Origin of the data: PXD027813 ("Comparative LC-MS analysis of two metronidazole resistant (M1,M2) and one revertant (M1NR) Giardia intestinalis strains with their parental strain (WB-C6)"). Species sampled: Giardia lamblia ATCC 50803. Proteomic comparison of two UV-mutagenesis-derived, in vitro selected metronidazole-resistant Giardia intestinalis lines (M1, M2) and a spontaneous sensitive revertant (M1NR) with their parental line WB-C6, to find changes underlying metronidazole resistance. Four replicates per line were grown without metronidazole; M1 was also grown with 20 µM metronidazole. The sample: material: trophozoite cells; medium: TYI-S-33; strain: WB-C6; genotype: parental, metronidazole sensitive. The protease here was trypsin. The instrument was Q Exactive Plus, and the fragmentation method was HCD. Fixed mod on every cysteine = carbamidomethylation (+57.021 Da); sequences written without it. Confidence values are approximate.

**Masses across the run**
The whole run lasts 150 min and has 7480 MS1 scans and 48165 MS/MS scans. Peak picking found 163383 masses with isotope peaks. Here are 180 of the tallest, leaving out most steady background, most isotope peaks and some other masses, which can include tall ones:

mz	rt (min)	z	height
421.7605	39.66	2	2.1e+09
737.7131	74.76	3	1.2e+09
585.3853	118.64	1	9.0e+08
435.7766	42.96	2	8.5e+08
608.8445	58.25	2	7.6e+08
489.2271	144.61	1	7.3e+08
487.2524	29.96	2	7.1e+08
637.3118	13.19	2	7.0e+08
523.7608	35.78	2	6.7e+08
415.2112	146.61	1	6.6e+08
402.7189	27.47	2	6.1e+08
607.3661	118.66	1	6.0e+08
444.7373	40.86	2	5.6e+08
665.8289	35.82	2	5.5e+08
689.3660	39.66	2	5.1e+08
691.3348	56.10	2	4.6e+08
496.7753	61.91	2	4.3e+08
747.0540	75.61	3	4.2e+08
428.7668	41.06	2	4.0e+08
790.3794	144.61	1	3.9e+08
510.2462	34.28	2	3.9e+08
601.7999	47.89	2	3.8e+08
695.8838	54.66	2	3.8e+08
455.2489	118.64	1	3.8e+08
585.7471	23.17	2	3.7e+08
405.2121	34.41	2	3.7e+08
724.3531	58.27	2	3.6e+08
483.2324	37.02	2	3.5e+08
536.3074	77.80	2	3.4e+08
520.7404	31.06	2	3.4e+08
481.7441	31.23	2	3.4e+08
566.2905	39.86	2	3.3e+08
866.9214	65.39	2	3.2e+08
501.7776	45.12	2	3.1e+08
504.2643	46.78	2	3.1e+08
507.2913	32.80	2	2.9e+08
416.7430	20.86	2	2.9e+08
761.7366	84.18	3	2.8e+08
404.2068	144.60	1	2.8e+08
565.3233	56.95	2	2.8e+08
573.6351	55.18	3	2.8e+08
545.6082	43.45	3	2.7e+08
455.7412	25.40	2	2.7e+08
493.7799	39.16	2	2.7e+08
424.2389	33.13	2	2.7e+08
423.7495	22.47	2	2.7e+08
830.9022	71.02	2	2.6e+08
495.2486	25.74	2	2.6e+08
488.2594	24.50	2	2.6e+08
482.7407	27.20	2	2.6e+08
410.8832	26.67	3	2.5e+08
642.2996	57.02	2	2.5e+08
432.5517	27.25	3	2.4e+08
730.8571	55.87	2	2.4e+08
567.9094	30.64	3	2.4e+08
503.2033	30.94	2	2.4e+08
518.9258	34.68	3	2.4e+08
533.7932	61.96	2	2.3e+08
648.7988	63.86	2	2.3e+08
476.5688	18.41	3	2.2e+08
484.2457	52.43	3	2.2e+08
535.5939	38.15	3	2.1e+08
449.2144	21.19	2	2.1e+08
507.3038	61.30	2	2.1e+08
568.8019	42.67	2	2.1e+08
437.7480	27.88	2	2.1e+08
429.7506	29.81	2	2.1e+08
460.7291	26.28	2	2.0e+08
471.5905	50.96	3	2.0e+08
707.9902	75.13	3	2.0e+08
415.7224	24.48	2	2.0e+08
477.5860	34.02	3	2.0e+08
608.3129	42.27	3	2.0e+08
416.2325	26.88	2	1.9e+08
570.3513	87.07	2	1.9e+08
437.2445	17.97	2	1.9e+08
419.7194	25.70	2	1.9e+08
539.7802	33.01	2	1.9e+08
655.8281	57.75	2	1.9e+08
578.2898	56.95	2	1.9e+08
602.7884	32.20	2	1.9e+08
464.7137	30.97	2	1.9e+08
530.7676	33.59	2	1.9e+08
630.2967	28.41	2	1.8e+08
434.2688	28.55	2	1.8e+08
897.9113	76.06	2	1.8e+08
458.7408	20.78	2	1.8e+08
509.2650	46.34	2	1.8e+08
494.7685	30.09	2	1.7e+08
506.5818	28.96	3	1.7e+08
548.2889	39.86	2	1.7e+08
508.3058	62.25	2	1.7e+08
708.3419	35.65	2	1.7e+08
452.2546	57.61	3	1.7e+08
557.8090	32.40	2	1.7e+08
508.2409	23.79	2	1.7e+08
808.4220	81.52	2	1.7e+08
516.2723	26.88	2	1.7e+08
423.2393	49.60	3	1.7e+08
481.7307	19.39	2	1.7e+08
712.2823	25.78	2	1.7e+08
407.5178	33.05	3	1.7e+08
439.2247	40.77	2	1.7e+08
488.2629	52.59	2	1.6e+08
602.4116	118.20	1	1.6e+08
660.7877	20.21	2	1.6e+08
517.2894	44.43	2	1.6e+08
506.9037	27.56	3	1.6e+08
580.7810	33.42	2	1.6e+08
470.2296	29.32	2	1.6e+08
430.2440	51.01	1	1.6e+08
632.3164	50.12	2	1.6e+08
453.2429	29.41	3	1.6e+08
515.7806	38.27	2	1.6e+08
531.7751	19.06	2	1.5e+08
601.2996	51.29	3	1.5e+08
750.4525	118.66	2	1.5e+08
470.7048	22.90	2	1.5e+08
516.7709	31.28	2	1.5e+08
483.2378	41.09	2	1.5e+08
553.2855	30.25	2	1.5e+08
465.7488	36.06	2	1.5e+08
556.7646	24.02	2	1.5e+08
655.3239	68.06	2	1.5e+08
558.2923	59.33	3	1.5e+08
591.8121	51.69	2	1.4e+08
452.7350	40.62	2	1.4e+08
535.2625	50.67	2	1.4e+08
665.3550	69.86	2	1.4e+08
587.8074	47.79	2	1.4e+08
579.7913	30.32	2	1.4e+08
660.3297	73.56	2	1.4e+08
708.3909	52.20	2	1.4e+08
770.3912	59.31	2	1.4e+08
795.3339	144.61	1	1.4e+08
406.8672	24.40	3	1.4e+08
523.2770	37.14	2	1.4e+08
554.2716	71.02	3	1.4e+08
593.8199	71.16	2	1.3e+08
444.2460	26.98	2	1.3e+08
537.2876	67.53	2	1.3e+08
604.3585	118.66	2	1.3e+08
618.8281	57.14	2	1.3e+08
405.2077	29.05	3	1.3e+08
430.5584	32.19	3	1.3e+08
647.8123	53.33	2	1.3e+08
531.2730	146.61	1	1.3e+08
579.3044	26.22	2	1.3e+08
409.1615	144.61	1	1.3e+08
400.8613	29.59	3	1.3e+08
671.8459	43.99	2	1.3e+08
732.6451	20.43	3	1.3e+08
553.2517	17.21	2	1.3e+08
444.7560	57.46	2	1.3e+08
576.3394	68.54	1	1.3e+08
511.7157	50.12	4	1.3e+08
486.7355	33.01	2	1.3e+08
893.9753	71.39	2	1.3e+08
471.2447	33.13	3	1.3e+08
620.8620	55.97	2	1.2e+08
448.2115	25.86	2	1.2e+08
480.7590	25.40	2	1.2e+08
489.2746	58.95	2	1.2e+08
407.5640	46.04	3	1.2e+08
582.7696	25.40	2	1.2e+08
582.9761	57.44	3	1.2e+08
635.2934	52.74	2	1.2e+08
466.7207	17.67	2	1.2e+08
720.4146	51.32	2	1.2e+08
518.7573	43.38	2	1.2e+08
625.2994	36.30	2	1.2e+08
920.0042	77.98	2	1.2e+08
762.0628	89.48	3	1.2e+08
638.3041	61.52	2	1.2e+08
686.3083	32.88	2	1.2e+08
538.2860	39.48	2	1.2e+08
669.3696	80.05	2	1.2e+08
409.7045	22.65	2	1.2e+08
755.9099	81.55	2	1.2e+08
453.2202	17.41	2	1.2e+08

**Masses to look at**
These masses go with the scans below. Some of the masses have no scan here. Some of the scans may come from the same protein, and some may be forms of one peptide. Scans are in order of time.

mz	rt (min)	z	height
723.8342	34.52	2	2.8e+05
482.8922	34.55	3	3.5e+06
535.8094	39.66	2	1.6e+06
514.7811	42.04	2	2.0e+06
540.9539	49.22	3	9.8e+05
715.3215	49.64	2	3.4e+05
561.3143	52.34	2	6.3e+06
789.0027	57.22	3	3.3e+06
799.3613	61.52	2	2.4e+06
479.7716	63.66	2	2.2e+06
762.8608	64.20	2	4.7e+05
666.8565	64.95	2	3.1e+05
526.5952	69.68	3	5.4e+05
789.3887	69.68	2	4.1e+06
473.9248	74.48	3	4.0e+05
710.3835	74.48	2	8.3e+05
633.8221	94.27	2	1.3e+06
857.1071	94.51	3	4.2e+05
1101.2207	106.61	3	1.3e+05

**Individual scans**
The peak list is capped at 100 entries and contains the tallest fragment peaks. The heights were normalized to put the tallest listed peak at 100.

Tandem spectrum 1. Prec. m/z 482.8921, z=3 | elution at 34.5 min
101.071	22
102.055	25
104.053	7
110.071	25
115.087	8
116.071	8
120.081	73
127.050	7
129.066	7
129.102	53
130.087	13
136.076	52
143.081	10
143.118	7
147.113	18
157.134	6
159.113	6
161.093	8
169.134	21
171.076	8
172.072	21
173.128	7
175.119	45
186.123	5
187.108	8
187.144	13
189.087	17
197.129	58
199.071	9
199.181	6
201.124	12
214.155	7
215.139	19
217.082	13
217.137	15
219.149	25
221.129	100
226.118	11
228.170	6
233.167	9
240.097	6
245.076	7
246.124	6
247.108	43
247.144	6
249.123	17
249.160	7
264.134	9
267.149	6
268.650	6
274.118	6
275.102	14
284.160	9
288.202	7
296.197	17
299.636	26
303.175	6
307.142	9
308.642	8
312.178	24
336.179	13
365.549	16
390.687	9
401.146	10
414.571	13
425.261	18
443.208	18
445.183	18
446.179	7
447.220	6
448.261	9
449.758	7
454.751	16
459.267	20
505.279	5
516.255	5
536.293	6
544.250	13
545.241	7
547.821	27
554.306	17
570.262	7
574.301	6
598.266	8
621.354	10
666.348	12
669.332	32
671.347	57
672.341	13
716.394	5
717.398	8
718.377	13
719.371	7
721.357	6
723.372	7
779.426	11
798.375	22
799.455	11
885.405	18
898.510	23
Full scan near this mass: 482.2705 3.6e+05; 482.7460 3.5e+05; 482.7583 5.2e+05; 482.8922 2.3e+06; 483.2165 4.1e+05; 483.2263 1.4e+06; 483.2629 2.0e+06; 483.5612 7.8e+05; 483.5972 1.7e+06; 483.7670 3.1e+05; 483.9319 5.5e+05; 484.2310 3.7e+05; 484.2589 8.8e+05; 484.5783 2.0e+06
Fragment assignments: a1 at 101.071, immonium E at 102.055, immonium H at 110.071, immonium Y at 136.076, y1 at 175.119, a2 at 264.134, y4-H2O²⁺ at 268.650, b2-H2O at 274.118, b2-NH3 at 275.102, y2 at 312.178, y6-H2O²⁺ at 390.687, y3 at 425.261, y7²⁺ at 443.208, b4-H2O at 445.183, y4-H2O at 536.293, b5-H2O at 544.250, b5-NH3 at 545.241, y4 at 554.306, y5 at 669.332, y6 at 798.375, y7 at 885.405
ID: QYGNVSEDEIHR
Conf.: confident, 99%
Close rivals: nothing close

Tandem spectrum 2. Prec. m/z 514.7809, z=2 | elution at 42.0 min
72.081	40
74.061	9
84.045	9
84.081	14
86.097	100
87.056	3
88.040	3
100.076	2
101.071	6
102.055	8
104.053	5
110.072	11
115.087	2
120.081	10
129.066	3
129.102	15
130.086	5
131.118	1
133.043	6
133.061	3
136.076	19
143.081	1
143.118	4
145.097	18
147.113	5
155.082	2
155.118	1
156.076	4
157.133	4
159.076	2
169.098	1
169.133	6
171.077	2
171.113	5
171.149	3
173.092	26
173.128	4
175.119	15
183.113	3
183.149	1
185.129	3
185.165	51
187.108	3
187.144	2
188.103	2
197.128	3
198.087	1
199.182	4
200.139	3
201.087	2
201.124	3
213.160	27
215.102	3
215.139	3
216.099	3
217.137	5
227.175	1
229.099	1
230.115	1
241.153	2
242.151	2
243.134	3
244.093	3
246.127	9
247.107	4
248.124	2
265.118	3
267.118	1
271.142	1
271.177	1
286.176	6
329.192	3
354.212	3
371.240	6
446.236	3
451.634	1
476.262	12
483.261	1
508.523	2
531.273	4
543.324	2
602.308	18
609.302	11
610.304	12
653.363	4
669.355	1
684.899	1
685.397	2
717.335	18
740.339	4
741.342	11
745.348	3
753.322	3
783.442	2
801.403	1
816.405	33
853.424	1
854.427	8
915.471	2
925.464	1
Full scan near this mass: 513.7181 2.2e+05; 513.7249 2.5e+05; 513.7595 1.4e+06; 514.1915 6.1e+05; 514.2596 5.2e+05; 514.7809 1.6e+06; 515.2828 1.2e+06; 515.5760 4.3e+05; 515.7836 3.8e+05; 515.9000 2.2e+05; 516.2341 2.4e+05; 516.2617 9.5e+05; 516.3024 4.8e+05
Fragment assignments: immonium V at 72.081, immonium L/I at 86.097, immonium D at 88.040, immonium C(cam) at 133.043, PV-CO internal at 169.133, y1 at 175.119, a2 at 185.165, VD-CO internal at 187.108, PV internal at 197.128, b2 at 213.160, VD internal at 215.102, y3-NH3 at 354.212, y3 at 371.240, y4 at 531.273, y5 at 602.308, y6 at 717.335, y7 at 816.405, y8 at 915.471
ID: LVVDACPVR
Conf.: confident, 99%
Close rivals: nothing close

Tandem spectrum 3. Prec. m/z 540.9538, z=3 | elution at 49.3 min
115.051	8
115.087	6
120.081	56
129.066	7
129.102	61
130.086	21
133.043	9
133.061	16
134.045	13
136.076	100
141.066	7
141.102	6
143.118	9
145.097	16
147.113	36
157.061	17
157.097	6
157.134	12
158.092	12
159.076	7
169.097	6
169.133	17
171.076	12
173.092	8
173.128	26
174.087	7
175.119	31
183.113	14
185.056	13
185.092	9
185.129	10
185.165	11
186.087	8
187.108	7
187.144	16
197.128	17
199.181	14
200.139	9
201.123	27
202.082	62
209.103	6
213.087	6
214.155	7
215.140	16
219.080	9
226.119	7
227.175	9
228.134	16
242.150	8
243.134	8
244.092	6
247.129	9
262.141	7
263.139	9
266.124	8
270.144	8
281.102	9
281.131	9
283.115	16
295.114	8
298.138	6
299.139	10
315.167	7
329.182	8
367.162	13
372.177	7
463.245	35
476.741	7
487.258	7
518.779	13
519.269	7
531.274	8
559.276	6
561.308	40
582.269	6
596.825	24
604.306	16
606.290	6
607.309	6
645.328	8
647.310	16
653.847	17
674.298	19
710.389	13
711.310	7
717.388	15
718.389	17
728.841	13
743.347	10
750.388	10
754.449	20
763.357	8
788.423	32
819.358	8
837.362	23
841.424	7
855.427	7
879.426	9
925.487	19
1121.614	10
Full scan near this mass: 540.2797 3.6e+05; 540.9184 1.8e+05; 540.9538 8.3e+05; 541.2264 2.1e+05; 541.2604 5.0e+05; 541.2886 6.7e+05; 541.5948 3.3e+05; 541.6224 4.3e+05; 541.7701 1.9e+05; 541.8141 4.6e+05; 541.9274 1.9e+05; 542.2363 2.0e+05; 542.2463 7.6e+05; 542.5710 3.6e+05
Fragment assignments: y1-NH3 at 158.092, a2 at 174.087, y1 at 175.119, b2-NH3 at 185.056, b2 at 202.082, b3-NH3 at 298.138, b3 at 315.167, y8²⁺ at 463.245, y10²⁺ at 561.308, y11²⁺ at 596.825, y5 at 604.306, y12-NH3²⁺ at 645.328, y12²⁺ at 653.847, y13²⁺ at 710.389, y6 at 717.388, y7 at 788.423, y8 at 925.487, y10 at 1121.614
ID: SNLNAPVHAINSIDR
Conf.: confident, 99%
Close rivals: nothing close

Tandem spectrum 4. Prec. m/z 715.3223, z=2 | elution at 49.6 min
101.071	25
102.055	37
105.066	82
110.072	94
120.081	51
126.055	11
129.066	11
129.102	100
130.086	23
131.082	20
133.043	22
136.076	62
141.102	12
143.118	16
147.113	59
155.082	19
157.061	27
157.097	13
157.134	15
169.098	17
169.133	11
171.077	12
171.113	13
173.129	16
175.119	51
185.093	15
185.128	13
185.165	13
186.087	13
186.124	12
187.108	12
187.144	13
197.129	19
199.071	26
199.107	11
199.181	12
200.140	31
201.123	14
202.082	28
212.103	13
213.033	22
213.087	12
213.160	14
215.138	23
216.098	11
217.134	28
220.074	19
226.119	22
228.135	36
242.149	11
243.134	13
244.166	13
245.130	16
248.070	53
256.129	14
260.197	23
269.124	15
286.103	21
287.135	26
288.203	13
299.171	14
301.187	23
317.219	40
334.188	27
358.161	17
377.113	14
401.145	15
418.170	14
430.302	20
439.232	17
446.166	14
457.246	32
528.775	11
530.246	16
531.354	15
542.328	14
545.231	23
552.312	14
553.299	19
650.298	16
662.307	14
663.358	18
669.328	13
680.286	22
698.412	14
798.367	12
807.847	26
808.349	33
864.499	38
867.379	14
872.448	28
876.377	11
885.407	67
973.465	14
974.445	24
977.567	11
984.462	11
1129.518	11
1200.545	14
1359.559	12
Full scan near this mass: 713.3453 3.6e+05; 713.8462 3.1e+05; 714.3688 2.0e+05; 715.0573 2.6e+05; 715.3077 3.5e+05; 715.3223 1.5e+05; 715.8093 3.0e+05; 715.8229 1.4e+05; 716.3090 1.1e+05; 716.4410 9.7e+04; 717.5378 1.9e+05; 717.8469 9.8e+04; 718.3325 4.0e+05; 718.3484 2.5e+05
Against scan 1, the neutral mass is about 17.02 Da lighter. The peaks in common include scan 1's y1, y5, y6 and y7.
Fragment assignments: immonium Q at 101.071, immonium E at 102.055, immonium H at 110.072, immonium Y at 136.076, y1 at 175.119, a4 at 418.170, b4 at 446.166, b5 at 545.231, y5 at 669.328, y6 at 798.367, y7-H2O at 867.379, y7 at 885.407, y8 at 984.462
ID: [Gln->pyro-Glu]-QYGNVSEDEIHR
Conf.: probable, 90%
Close rivals: nothing close

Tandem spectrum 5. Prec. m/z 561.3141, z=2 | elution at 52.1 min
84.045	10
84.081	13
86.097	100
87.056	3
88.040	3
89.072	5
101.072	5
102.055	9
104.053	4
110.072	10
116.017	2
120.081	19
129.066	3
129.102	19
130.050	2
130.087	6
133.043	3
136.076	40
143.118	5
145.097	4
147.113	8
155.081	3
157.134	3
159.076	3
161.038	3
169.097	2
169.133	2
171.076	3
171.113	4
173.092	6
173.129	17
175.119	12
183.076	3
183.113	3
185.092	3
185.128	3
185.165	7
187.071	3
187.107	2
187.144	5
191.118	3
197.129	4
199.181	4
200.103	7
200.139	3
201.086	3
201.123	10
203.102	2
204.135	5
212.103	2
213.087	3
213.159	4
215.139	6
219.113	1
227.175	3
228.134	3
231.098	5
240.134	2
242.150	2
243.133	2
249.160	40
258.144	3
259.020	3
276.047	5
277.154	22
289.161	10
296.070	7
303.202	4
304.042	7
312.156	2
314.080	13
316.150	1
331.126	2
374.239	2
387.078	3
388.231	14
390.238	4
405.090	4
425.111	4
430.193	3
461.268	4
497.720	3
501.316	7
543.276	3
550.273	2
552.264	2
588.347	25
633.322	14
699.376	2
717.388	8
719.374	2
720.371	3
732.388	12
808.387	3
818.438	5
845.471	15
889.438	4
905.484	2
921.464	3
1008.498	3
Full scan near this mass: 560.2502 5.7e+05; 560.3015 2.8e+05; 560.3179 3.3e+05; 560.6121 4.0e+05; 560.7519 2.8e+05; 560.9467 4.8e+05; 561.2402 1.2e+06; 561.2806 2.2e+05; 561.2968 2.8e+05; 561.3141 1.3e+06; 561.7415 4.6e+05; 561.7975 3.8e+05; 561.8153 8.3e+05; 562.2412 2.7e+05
Fragment assignments: immonium K-NH3 at 84.081, immonium L/I at 86.097, immonium D at 88.040, y1-H2O at 129.102, y1-NH3 at 130.087, immonium Y at 136.076, y1 at 147.113, y2-NH3 at 187.107, y2 at 204.135, AVG internal at 228.134, SAV-H2O internal at 240.134, a2 at 249.160, SAV internal at 258.144, b2 at 277.154, y3 at 303.202, GDSA internal at 331.126, y4 at 374.239, b3 at 390.238, y5 at 461.268, y7 at 633.322, y8 at 732.388, y9 at 845.471
ID: YIIVGDSAVGK
Conf.: confident, 99%
Close rivals: nothing close

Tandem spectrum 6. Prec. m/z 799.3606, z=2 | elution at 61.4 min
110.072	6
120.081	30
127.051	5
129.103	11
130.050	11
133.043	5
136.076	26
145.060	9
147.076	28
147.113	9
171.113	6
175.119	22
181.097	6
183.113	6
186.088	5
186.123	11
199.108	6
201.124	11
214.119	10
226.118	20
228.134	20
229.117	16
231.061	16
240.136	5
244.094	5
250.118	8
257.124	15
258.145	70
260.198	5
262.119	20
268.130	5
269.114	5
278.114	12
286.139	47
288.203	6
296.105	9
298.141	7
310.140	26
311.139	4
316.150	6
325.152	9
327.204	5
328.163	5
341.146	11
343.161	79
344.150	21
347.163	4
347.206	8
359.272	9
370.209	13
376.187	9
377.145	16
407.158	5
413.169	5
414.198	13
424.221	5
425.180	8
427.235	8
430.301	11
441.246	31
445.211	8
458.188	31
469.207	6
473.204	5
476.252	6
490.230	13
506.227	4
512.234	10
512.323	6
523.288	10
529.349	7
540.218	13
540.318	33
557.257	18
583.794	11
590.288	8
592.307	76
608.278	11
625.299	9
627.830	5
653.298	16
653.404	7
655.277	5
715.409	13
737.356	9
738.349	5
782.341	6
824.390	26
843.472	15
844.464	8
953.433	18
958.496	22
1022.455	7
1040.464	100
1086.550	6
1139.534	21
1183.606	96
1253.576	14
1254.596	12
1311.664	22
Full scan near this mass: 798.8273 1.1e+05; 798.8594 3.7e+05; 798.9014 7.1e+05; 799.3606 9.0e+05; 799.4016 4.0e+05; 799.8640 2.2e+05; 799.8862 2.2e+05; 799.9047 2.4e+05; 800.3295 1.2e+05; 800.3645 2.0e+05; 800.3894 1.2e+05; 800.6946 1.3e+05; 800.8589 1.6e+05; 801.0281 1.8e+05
Fragment assignments: immonium F at 120.081, y1 at 175.119, b2 at 231.061, a3 at 316.150, LNV internal at 327.204, DLN internal at 343.161, b3 at 344.150, y3 at 347.206, b4 at 458.188, y4 at 476.252, b5 at 557.257, y5 at 590.288, y6 at 737.356, y7 at 824.390, y8 at 953.433, y9-H2O at 1022.455, y9 at 1040.464, y10 at 1139.534, y11 at 1253.576
ID: DDLNVSESFNETAR selected as M+1
Conf.: confident, 99%
Close rivals: nothing close

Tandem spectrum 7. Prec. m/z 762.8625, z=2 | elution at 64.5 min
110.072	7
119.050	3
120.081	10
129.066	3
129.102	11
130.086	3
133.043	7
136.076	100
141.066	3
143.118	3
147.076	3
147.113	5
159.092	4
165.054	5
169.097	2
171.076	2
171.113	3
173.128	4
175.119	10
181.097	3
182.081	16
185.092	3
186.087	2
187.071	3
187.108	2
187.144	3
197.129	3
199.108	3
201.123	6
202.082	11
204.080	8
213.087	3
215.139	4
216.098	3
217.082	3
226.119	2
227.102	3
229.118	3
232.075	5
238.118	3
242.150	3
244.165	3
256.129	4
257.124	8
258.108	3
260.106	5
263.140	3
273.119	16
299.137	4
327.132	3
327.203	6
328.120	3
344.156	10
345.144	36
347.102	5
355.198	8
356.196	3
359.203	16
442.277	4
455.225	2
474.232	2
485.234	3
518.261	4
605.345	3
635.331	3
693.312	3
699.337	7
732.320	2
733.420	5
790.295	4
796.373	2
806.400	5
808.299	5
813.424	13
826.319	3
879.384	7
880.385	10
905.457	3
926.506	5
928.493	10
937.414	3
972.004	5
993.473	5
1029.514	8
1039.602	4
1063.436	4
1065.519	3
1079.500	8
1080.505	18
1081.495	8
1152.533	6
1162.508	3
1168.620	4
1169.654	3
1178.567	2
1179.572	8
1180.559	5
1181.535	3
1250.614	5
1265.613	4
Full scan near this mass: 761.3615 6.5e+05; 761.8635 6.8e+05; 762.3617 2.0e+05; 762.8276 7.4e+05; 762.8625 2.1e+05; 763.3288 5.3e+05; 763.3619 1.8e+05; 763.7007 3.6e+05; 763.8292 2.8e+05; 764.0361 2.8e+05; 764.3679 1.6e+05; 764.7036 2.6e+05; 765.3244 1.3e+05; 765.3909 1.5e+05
Fragment assignments: immonium F at 120.081, y1 at 175.119, b2 at 202.082, b3 at 273.119, b4-NH3 at 327.132, b4 at 344.156, y3 at 359.203, y4 at 474.232, y6 at 732.320, y7 at 879.384, y7 13C at 880.385, y9 at 1079.500, y9 13C at 1080.505, y10 at 1178.567, y10 13C at 1179.572
ID: SNAAVSIFEEDPSR selected as M+3
Conf.: probable, 90%
Close rivals: nothing close

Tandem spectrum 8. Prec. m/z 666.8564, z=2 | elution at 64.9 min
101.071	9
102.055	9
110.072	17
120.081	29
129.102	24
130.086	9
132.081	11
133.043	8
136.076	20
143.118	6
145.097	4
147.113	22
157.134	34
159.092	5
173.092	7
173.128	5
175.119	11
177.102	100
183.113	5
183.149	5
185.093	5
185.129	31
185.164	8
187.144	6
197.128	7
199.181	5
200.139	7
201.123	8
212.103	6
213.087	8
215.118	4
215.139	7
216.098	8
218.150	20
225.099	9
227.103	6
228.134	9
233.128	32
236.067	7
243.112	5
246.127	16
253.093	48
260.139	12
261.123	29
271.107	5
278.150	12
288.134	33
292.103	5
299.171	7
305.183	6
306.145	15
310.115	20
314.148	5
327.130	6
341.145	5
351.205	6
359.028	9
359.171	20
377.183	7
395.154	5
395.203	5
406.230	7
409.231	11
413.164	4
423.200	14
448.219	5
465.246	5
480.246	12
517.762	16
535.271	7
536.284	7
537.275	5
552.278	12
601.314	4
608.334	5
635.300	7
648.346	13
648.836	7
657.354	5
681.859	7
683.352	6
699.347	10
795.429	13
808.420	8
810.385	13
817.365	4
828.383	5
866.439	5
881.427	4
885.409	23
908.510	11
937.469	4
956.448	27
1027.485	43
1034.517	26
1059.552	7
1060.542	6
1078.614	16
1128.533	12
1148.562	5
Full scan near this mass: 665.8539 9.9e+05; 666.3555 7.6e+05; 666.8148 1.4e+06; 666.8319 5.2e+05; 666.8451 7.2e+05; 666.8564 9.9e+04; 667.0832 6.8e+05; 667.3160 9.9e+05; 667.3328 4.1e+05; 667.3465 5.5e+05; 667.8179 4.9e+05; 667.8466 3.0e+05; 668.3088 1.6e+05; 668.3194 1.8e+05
Fragment assignments: immonium E at 102.055, immonium H at 110.072, immonium F at 120.081, y1-H2O at 129.102, y1-NH3 at 130.086, y1 at 147.113, y2-H2O at 200.139, y2-NH3 at 201.123, y2 at 218.150, a2 at 225.099, b2 at 253.093, b3-H2O at 292.103, y3 at 305.183, b3 at 310.115, a4 at 395.203, y4 at 406.230, b4 at 423.200, y5 at 535.271, b5 at 536.284, b6 at 683.352, y7 at 795.429, y8 at 908.510, y10 at 1078.614
ID: DHGLLFIETSAK selected as M+2
Conf.: confident, 99%
Close rivals: nothing close

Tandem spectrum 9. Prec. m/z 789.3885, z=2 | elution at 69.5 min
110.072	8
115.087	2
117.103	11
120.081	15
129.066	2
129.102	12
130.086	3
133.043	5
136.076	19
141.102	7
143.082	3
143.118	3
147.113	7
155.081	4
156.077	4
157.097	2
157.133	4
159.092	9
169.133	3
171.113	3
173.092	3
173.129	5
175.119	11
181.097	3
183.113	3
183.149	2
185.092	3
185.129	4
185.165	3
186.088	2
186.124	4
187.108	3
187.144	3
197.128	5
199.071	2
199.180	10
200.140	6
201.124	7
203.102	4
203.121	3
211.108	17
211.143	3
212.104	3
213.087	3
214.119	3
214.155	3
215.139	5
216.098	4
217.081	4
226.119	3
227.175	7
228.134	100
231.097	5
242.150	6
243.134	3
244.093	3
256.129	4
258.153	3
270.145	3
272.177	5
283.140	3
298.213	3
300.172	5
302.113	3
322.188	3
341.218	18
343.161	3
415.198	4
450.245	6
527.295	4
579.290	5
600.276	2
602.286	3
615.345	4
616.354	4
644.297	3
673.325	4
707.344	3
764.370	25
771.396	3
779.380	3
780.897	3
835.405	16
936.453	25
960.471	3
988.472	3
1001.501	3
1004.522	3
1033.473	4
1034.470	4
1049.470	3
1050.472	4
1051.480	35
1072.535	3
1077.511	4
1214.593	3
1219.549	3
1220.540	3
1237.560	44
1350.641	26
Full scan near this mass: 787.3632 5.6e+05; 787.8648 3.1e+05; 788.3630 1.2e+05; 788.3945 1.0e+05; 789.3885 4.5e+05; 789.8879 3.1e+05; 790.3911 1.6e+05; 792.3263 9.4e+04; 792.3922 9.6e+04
Fragment assignments: immonium F at 120.081, AG internal at 129.066, TA-H2O internal at 155.081, immonium W at 159.092, TA internal at 173.092, y1 at 175.119, GQ internal at 186.088, DT-H2O internal at 199.071, a2 at 200.140, b2-NH3 at 211.108, QI-CO internal at 214.155, DT internal at 217.081, b2 at 228.134, QI internal at 242.150, IW-CO internal at 272.177, IW internal at 300.172, WD internal at 302.113, y2 at 322.188, b3 at 341.218, IWD internal at 415.198, y3 at 450.245, b4 at 527.295, y4 at 579.290, y5 at 707.344, y6 at 764.370, y7 at 835.405, y8 at 936.453, y9-H2O at 1033.473, y9-H2O 13C at 1034.470, y9 at 1051.480, y10-H2O at 1219.549, y10-NH3 at 1220.540, y10 at 1237.560, y11 at 1350.641
ID: VQIWDTAGQEQFR
Conf.: confident, 99%
Close rivals: nothing close

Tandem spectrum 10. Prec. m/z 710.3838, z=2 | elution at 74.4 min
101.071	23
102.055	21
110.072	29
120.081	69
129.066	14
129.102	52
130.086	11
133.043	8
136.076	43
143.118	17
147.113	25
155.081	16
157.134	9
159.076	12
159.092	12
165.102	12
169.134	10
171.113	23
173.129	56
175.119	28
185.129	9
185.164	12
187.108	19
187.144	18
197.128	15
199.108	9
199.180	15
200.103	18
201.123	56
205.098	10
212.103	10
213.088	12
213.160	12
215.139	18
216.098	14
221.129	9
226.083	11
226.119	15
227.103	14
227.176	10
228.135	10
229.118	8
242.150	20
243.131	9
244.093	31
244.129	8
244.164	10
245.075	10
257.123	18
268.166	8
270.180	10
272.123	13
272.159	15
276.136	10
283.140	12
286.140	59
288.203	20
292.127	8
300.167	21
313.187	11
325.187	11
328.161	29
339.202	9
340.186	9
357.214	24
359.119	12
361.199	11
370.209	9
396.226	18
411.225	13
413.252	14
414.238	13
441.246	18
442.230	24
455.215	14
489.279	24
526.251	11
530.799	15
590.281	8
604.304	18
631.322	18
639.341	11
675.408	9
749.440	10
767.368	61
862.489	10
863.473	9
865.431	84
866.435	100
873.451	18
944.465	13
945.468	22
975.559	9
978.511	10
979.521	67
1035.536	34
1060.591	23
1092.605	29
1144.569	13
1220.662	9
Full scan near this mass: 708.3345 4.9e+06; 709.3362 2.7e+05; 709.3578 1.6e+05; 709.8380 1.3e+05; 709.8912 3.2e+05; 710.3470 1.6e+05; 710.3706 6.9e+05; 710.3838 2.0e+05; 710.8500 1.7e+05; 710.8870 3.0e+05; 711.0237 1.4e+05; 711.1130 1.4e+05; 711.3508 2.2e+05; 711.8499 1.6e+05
Fragment assignments: a2 at 101.071, b2 at 129.066, immonium Y at 136.076, y1 at 175.119, b3 at 200.103, GAL internal at 242.150, b4 at 257.123, a5 at 300.167, AGAL internal at 313.187, b5 at 328.161, a6 at 413.252, b6 at 441.246, y4 at 489.279, y5 at 604.304, y6 at 767.368, y7 at 866.435, y8 at 979.521, y9 at 1092.605, y11 at 1220.662
ID: GAAGALLVYDVTNR
Conf.: confident, 99%
Close rivals: nothing close

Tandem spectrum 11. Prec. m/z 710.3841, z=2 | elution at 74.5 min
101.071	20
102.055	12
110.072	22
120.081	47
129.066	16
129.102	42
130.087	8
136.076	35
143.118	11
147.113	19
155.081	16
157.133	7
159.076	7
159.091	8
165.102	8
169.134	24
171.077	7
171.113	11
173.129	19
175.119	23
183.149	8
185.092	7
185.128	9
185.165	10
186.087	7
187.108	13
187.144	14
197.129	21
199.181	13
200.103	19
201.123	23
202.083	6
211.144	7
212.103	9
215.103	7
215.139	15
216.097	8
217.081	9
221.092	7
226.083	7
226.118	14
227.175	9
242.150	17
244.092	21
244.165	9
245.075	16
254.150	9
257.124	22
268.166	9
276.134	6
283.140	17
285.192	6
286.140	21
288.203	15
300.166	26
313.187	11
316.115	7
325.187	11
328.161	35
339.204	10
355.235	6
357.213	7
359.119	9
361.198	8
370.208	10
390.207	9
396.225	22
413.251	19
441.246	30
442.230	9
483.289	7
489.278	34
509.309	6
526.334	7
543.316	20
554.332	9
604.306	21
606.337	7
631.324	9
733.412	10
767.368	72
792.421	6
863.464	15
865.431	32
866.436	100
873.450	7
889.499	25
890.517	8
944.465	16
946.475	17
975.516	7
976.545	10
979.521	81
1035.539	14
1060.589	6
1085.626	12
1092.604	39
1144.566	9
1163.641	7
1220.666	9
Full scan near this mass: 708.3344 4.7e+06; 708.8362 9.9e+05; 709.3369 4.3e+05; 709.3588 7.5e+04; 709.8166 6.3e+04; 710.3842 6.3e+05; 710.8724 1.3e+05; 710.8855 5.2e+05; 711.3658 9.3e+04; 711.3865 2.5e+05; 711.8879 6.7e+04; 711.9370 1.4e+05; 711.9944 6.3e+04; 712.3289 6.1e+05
Same precursor as scan 10 and at about the same time. The peaks in common include that scan's y1, y4, y5, y6, y7, y8, y9 and y11.
Fragment assignments: a2 at 101.071, b2 at 129.066, immonium Y at 136.076, y1 at 175.119, b3 at 200.103, GAL internal at 242.150, b4 at 257.124, a5 at 300.166, AGAL internal at 313.187, b5 at 328.161, GALL internal at 355.235, y3 at 390.207, a6 at 413.251, b6 at 441.246, y4 at 489.278, a7 at 526.334, b7 at 554.332, y5 at 604.306, y6 at 767.368, y7 at 866.436, y8 at 979.521, y9 at 1092.604, y10 at 1163.641, y11 at 1220.666
ID: GAAGALLVYDVTNR
Conf.: confident, 99%
Close rivals: nothing close

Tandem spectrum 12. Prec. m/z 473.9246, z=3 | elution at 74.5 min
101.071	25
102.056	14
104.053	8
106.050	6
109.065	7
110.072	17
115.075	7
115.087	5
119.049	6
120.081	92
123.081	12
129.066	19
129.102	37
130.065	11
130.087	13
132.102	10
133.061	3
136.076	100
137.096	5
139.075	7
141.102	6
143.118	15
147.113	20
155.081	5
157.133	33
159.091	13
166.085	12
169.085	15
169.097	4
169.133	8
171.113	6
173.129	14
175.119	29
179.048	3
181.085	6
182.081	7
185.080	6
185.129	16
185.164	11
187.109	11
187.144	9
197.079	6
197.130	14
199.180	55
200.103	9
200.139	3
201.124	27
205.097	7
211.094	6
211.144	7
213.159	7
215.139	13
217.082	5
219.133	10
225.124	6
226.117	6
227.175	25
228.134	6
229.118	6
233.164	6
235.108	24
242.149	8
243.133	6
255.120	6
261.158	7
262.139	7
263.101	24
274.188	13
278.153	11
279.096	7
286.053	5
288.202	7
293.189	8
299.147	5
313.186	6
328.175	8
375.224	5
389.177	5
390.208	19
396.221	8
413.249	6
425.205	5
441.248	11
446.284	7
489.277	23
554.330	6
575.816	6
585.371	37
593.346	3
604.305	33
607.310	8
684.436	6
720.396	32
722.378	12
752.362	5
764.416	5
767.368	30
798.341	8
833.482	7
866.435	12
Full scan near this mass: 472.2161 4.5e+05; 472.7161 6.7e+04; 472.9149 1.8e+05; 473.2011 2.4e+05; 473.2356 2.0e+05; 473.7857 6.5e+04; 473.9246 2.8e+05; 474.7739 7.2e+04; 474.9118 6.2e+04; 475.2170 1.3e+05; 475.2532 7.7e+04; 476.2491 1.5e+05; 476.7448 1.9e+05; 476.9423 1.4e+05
Same neutral mass as scan 10, in a different charge state and at about the same time. Shared peaks include that scan's b2, b3, b6, y1, y4, y5, y6 and y7.
Fragment assignments: a2 at 101.071, b2 at 129.066, immonium Y at 136.076, y1 at 175.119, b3 at 200.103, GAL internal at 242.149, AGAL internal at 313.186, y3 at 390.208, a6 at 413.249, y7-NH3²⁺ at 425.205, b6 at 441.248, y4 at 489.277, b7 at 554.330, y5 at 604.305, y6 at 767.368, y7 at 866.435
ID: GAAGALLVYDVTNR
Conf.: confident, 99%
Close rivals: nothing close

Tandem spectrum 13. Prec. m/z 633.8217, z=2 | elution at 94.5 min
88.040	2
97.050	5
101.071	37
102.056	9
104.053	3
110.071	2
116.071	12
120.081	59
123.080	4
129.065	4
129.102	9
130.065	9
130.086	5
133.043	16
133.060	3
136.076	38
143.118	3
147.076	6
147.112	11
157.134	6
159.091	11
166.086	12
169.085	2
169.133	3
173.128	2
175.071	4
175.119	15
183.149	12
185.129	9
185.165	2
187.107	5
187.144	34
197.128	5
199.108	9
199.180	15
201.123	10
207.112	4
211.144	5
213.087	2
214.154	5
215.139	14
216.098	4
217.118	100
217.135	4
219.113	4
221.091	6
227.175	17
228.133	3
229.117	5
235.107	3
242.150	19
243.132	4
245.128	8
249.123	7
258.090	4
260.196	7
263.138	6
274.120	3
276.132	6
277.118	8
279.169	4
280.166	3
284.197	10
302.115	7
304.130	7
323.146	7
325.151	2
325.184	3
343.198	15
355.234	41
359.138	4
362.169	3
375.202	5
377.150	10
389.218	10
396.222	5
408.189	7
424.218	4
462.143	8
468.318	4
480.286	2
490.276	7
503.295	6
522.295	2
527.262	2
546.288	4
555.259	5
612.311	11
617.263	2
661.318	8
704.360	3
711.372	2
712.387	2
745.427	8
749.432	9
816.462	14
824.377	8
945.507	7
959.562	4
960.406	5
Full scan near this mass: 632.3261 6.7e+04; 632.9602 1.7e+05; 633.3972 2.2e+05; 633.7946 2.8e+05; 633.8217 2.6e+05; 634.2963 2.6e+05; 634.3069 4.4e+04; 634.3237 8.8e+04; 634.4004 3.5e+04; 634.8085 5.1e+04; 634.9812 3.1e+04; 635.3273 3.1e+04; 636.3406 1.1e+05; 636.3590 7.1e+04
Fragment assignments: immonium E at 102.056, immonium F at 120.081, y1-H2O at 129.102, y1-NH3 at 130.086, a2 at 147.076, y1 at 147.112, immonium W at 159.091, b2 at 175.071, y2 at 260.196, b3-H2O at 304.130, y4 at 503.295, y6 at 745.427, y7 at 816.462, y8 at 945.507
ID: SSFEALEGWLK
Conf.: confident, 99%
Close rivals: nothing close

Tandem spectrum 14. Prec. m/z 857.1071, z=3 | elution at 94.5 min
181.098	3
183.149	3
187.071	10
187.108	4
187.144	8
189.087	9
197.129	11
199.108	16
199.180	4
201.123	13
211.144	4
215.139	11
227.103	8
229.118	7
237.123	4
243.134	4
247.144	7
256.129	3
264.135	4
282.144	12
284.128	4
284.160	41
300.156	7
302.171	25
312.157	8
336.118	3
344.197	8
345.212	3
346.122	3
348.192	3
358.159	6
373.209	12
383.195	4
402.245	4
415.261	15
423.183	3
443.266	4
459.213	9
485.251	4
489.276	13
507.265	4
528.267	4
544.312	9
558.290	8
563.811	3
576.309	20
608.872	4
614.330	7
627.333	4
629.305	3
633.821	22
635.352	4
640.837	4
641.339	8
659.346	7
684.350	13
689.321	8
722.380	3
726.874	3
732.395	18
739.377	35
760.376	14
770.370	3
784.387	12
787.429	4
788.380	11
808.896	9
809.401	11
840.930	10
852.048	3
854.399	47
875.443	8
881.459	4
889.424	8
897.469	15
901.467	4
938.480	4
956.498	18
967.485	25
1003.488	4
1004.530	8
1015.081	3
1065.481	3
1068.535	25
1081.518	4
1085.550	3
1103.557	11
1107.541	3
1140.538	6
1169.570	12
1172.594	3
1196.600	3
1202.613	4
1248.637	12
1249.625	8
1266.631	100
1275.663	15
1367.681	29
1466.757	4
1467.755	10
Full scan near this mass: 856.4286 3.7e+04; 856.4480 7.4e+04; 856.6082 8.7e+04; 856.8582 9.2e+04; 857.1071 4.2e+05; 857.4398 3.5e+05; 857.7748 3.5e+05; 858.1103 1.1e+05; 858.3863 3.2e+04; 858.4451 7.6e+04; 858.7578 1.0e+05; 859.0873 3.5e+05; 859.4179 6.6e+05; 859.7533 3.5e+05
Fragment assignments: TP-H2O internal at 181.098, SV internal at 187.108, IT-CO internal at 187.144, b2 at 189.087, PV internal at 197.129, TP internal at 199.108, SI internal at 201.123, IT internal at 215.139, ID internal at 229.118, VF internal at 247.144, TPT-H2O internal at 282.144, b3-H2O at 284.160, TPT internal at 300.156, b3 at 302.171, DPV internal at 312.157, PVF internal at 344.197, TED internal at 346.122, FVT internal at 348.192, y3 at 402.245, b4 at 415.261, PVFV internal at 443.266, y4 at 489.276, PTTID internal at 528.267, PVFVT internal at 544.312, y5-H2O at 558.290, y5 at 576.309, b6-H2O at 627.333, y11²⁺ at 633.821, y12²⁺ at 684.350, y6 at 739.377, b7 at 760.376, y7 at 854.399, b9-H2O at 938.480, b9 at 956.498, y8 at 967.485, y9 at 1068.535, b10-H2O at 1085.550, b10 at 1103.557, y10 at 1169.570, b11 at 1202.613, y11-H2O at 1248.637, y11-NH3 at 1249.625, y11 at 1266.631, y12 at 1367.681, y13 at 1466.757
ID: TSIITEDPVFVTPTTIDYSSVQR
Conf.: confident, 99%
Close rivals: nothing close

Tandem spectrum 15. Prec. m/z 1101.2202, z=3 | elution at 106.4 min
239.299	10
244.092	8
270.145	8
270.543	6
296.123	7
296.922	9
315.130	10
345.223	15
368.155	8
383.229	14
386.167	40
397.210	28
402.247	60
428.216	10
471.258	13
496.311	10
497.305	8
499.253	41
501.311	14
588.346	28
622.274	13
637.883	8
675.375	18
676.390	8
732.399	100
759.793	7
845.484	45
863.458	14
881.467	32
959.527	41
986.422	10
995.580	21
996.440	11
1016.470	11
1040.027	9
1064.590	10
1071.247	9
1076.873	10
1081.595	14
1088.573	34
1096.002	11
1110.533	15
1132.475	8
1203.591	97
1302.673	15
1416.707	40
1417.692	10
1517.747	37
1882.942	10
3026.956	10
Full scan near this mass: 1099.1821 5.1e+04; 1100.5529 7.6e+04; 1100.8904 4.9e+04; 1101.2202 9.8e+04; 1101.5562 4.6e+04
Fragment assignments: EN internal at 244.092, PAT internal at 270.145, AADG internal at 315.130, y3 at 345.223, PATL internal at 383.229, PLAD internal at 397.210, y4 at 402.247, b5 at 428.216, y10-H2O²⁺ at 471.258, PATLL internal at 496.311, b6 at 499.253, y5 at 501.311, y6 at 588.346, y7 at 675.375, y8 at 732.399, y9 at 845.484, b10-H2O at 863.458, b10 at 881.467, y10 at 959.527, y20-NH3²⁺ at 996.440, b12 at 1081.595, y11 at 1088.573, y12 at 1203.591, y13 at 1302.673, y14 at 1416.707, y15 at 1517.747
ID: IAADGAPATLLSPLADSSMTNVDENLGSSVGGIR selected as M+2
Conf.: confident, 99%
Close rivals: nothing close

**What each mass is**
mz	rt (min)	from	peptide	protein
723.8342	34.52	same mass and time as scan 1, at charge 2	QYGNVSEDEIHR	GL50803_0017223
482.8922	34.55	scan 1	QYGNVSEDEIHR	GL50803_0017223
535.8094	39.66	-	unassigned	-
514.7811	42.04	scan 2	LVVDACPVR	GL50803_0017223
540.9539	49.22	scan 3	SNLNAPVHAINSIDR	GL50803_0017223
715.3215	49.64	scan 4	[Gln->pyro-Glu]-QYGNVSEDEIHR	GL50803_0017223
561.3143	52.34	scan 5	YIIVGDSAVGK	Rab2b (A8B742)
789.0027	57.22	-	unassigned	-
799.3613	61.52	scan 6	DDLNVSESFNETAR selected as M+1	Rab2b (A8B742)
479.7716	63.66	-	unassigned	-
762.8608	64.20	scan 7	SNAAVSIFEEDPSR selected as M+3	GL50803_0017223
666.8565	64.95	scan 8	DHGLLFIETSAK selected as M+2	Rab2b (A8B742)
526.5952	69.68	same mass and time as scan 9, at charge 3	VQIWDTAGQEQFR	Rab2b (A8B742)
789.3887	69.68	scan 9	VQIWDTAGQEQFR	Rab2b (A8B742)
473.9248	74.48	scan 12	GAAGALLVYDVTNR	Rab2b (A8B742)
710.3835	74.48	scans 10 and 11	GAAGALLVYDVTNR	Rab2b (A8B742)
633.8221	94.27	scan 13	SSFEALEGWLK	Rab2b (A8B742)
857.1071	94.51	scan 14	TSIITEDPVFVTPTTIDYSSVQR	GL50803_0017223
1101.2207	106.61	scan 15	IAADGAPATLLSPLADSSMTNVDENLGSSVGGIR selected as M+2	GL50803_0017223

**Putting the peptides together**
- Scans 1, 2, 3, 4, 7, 14 and 15: 6 peptides of Intraflagellar transport protein 80 (GL50803_0017223, A8B9C5). These scans cover residues 199-213, 338-371, 810-855 and 1064-1075 of its 1079 residues.
- Scans 5, 6, 8, 9, 10, 11, 12 and 13: 6 peptides of Rab2b (GL50803_0016636, A8B742). These scans cover residues 12-22, 65-77, 86-110 and 156-181 of its 227 residues.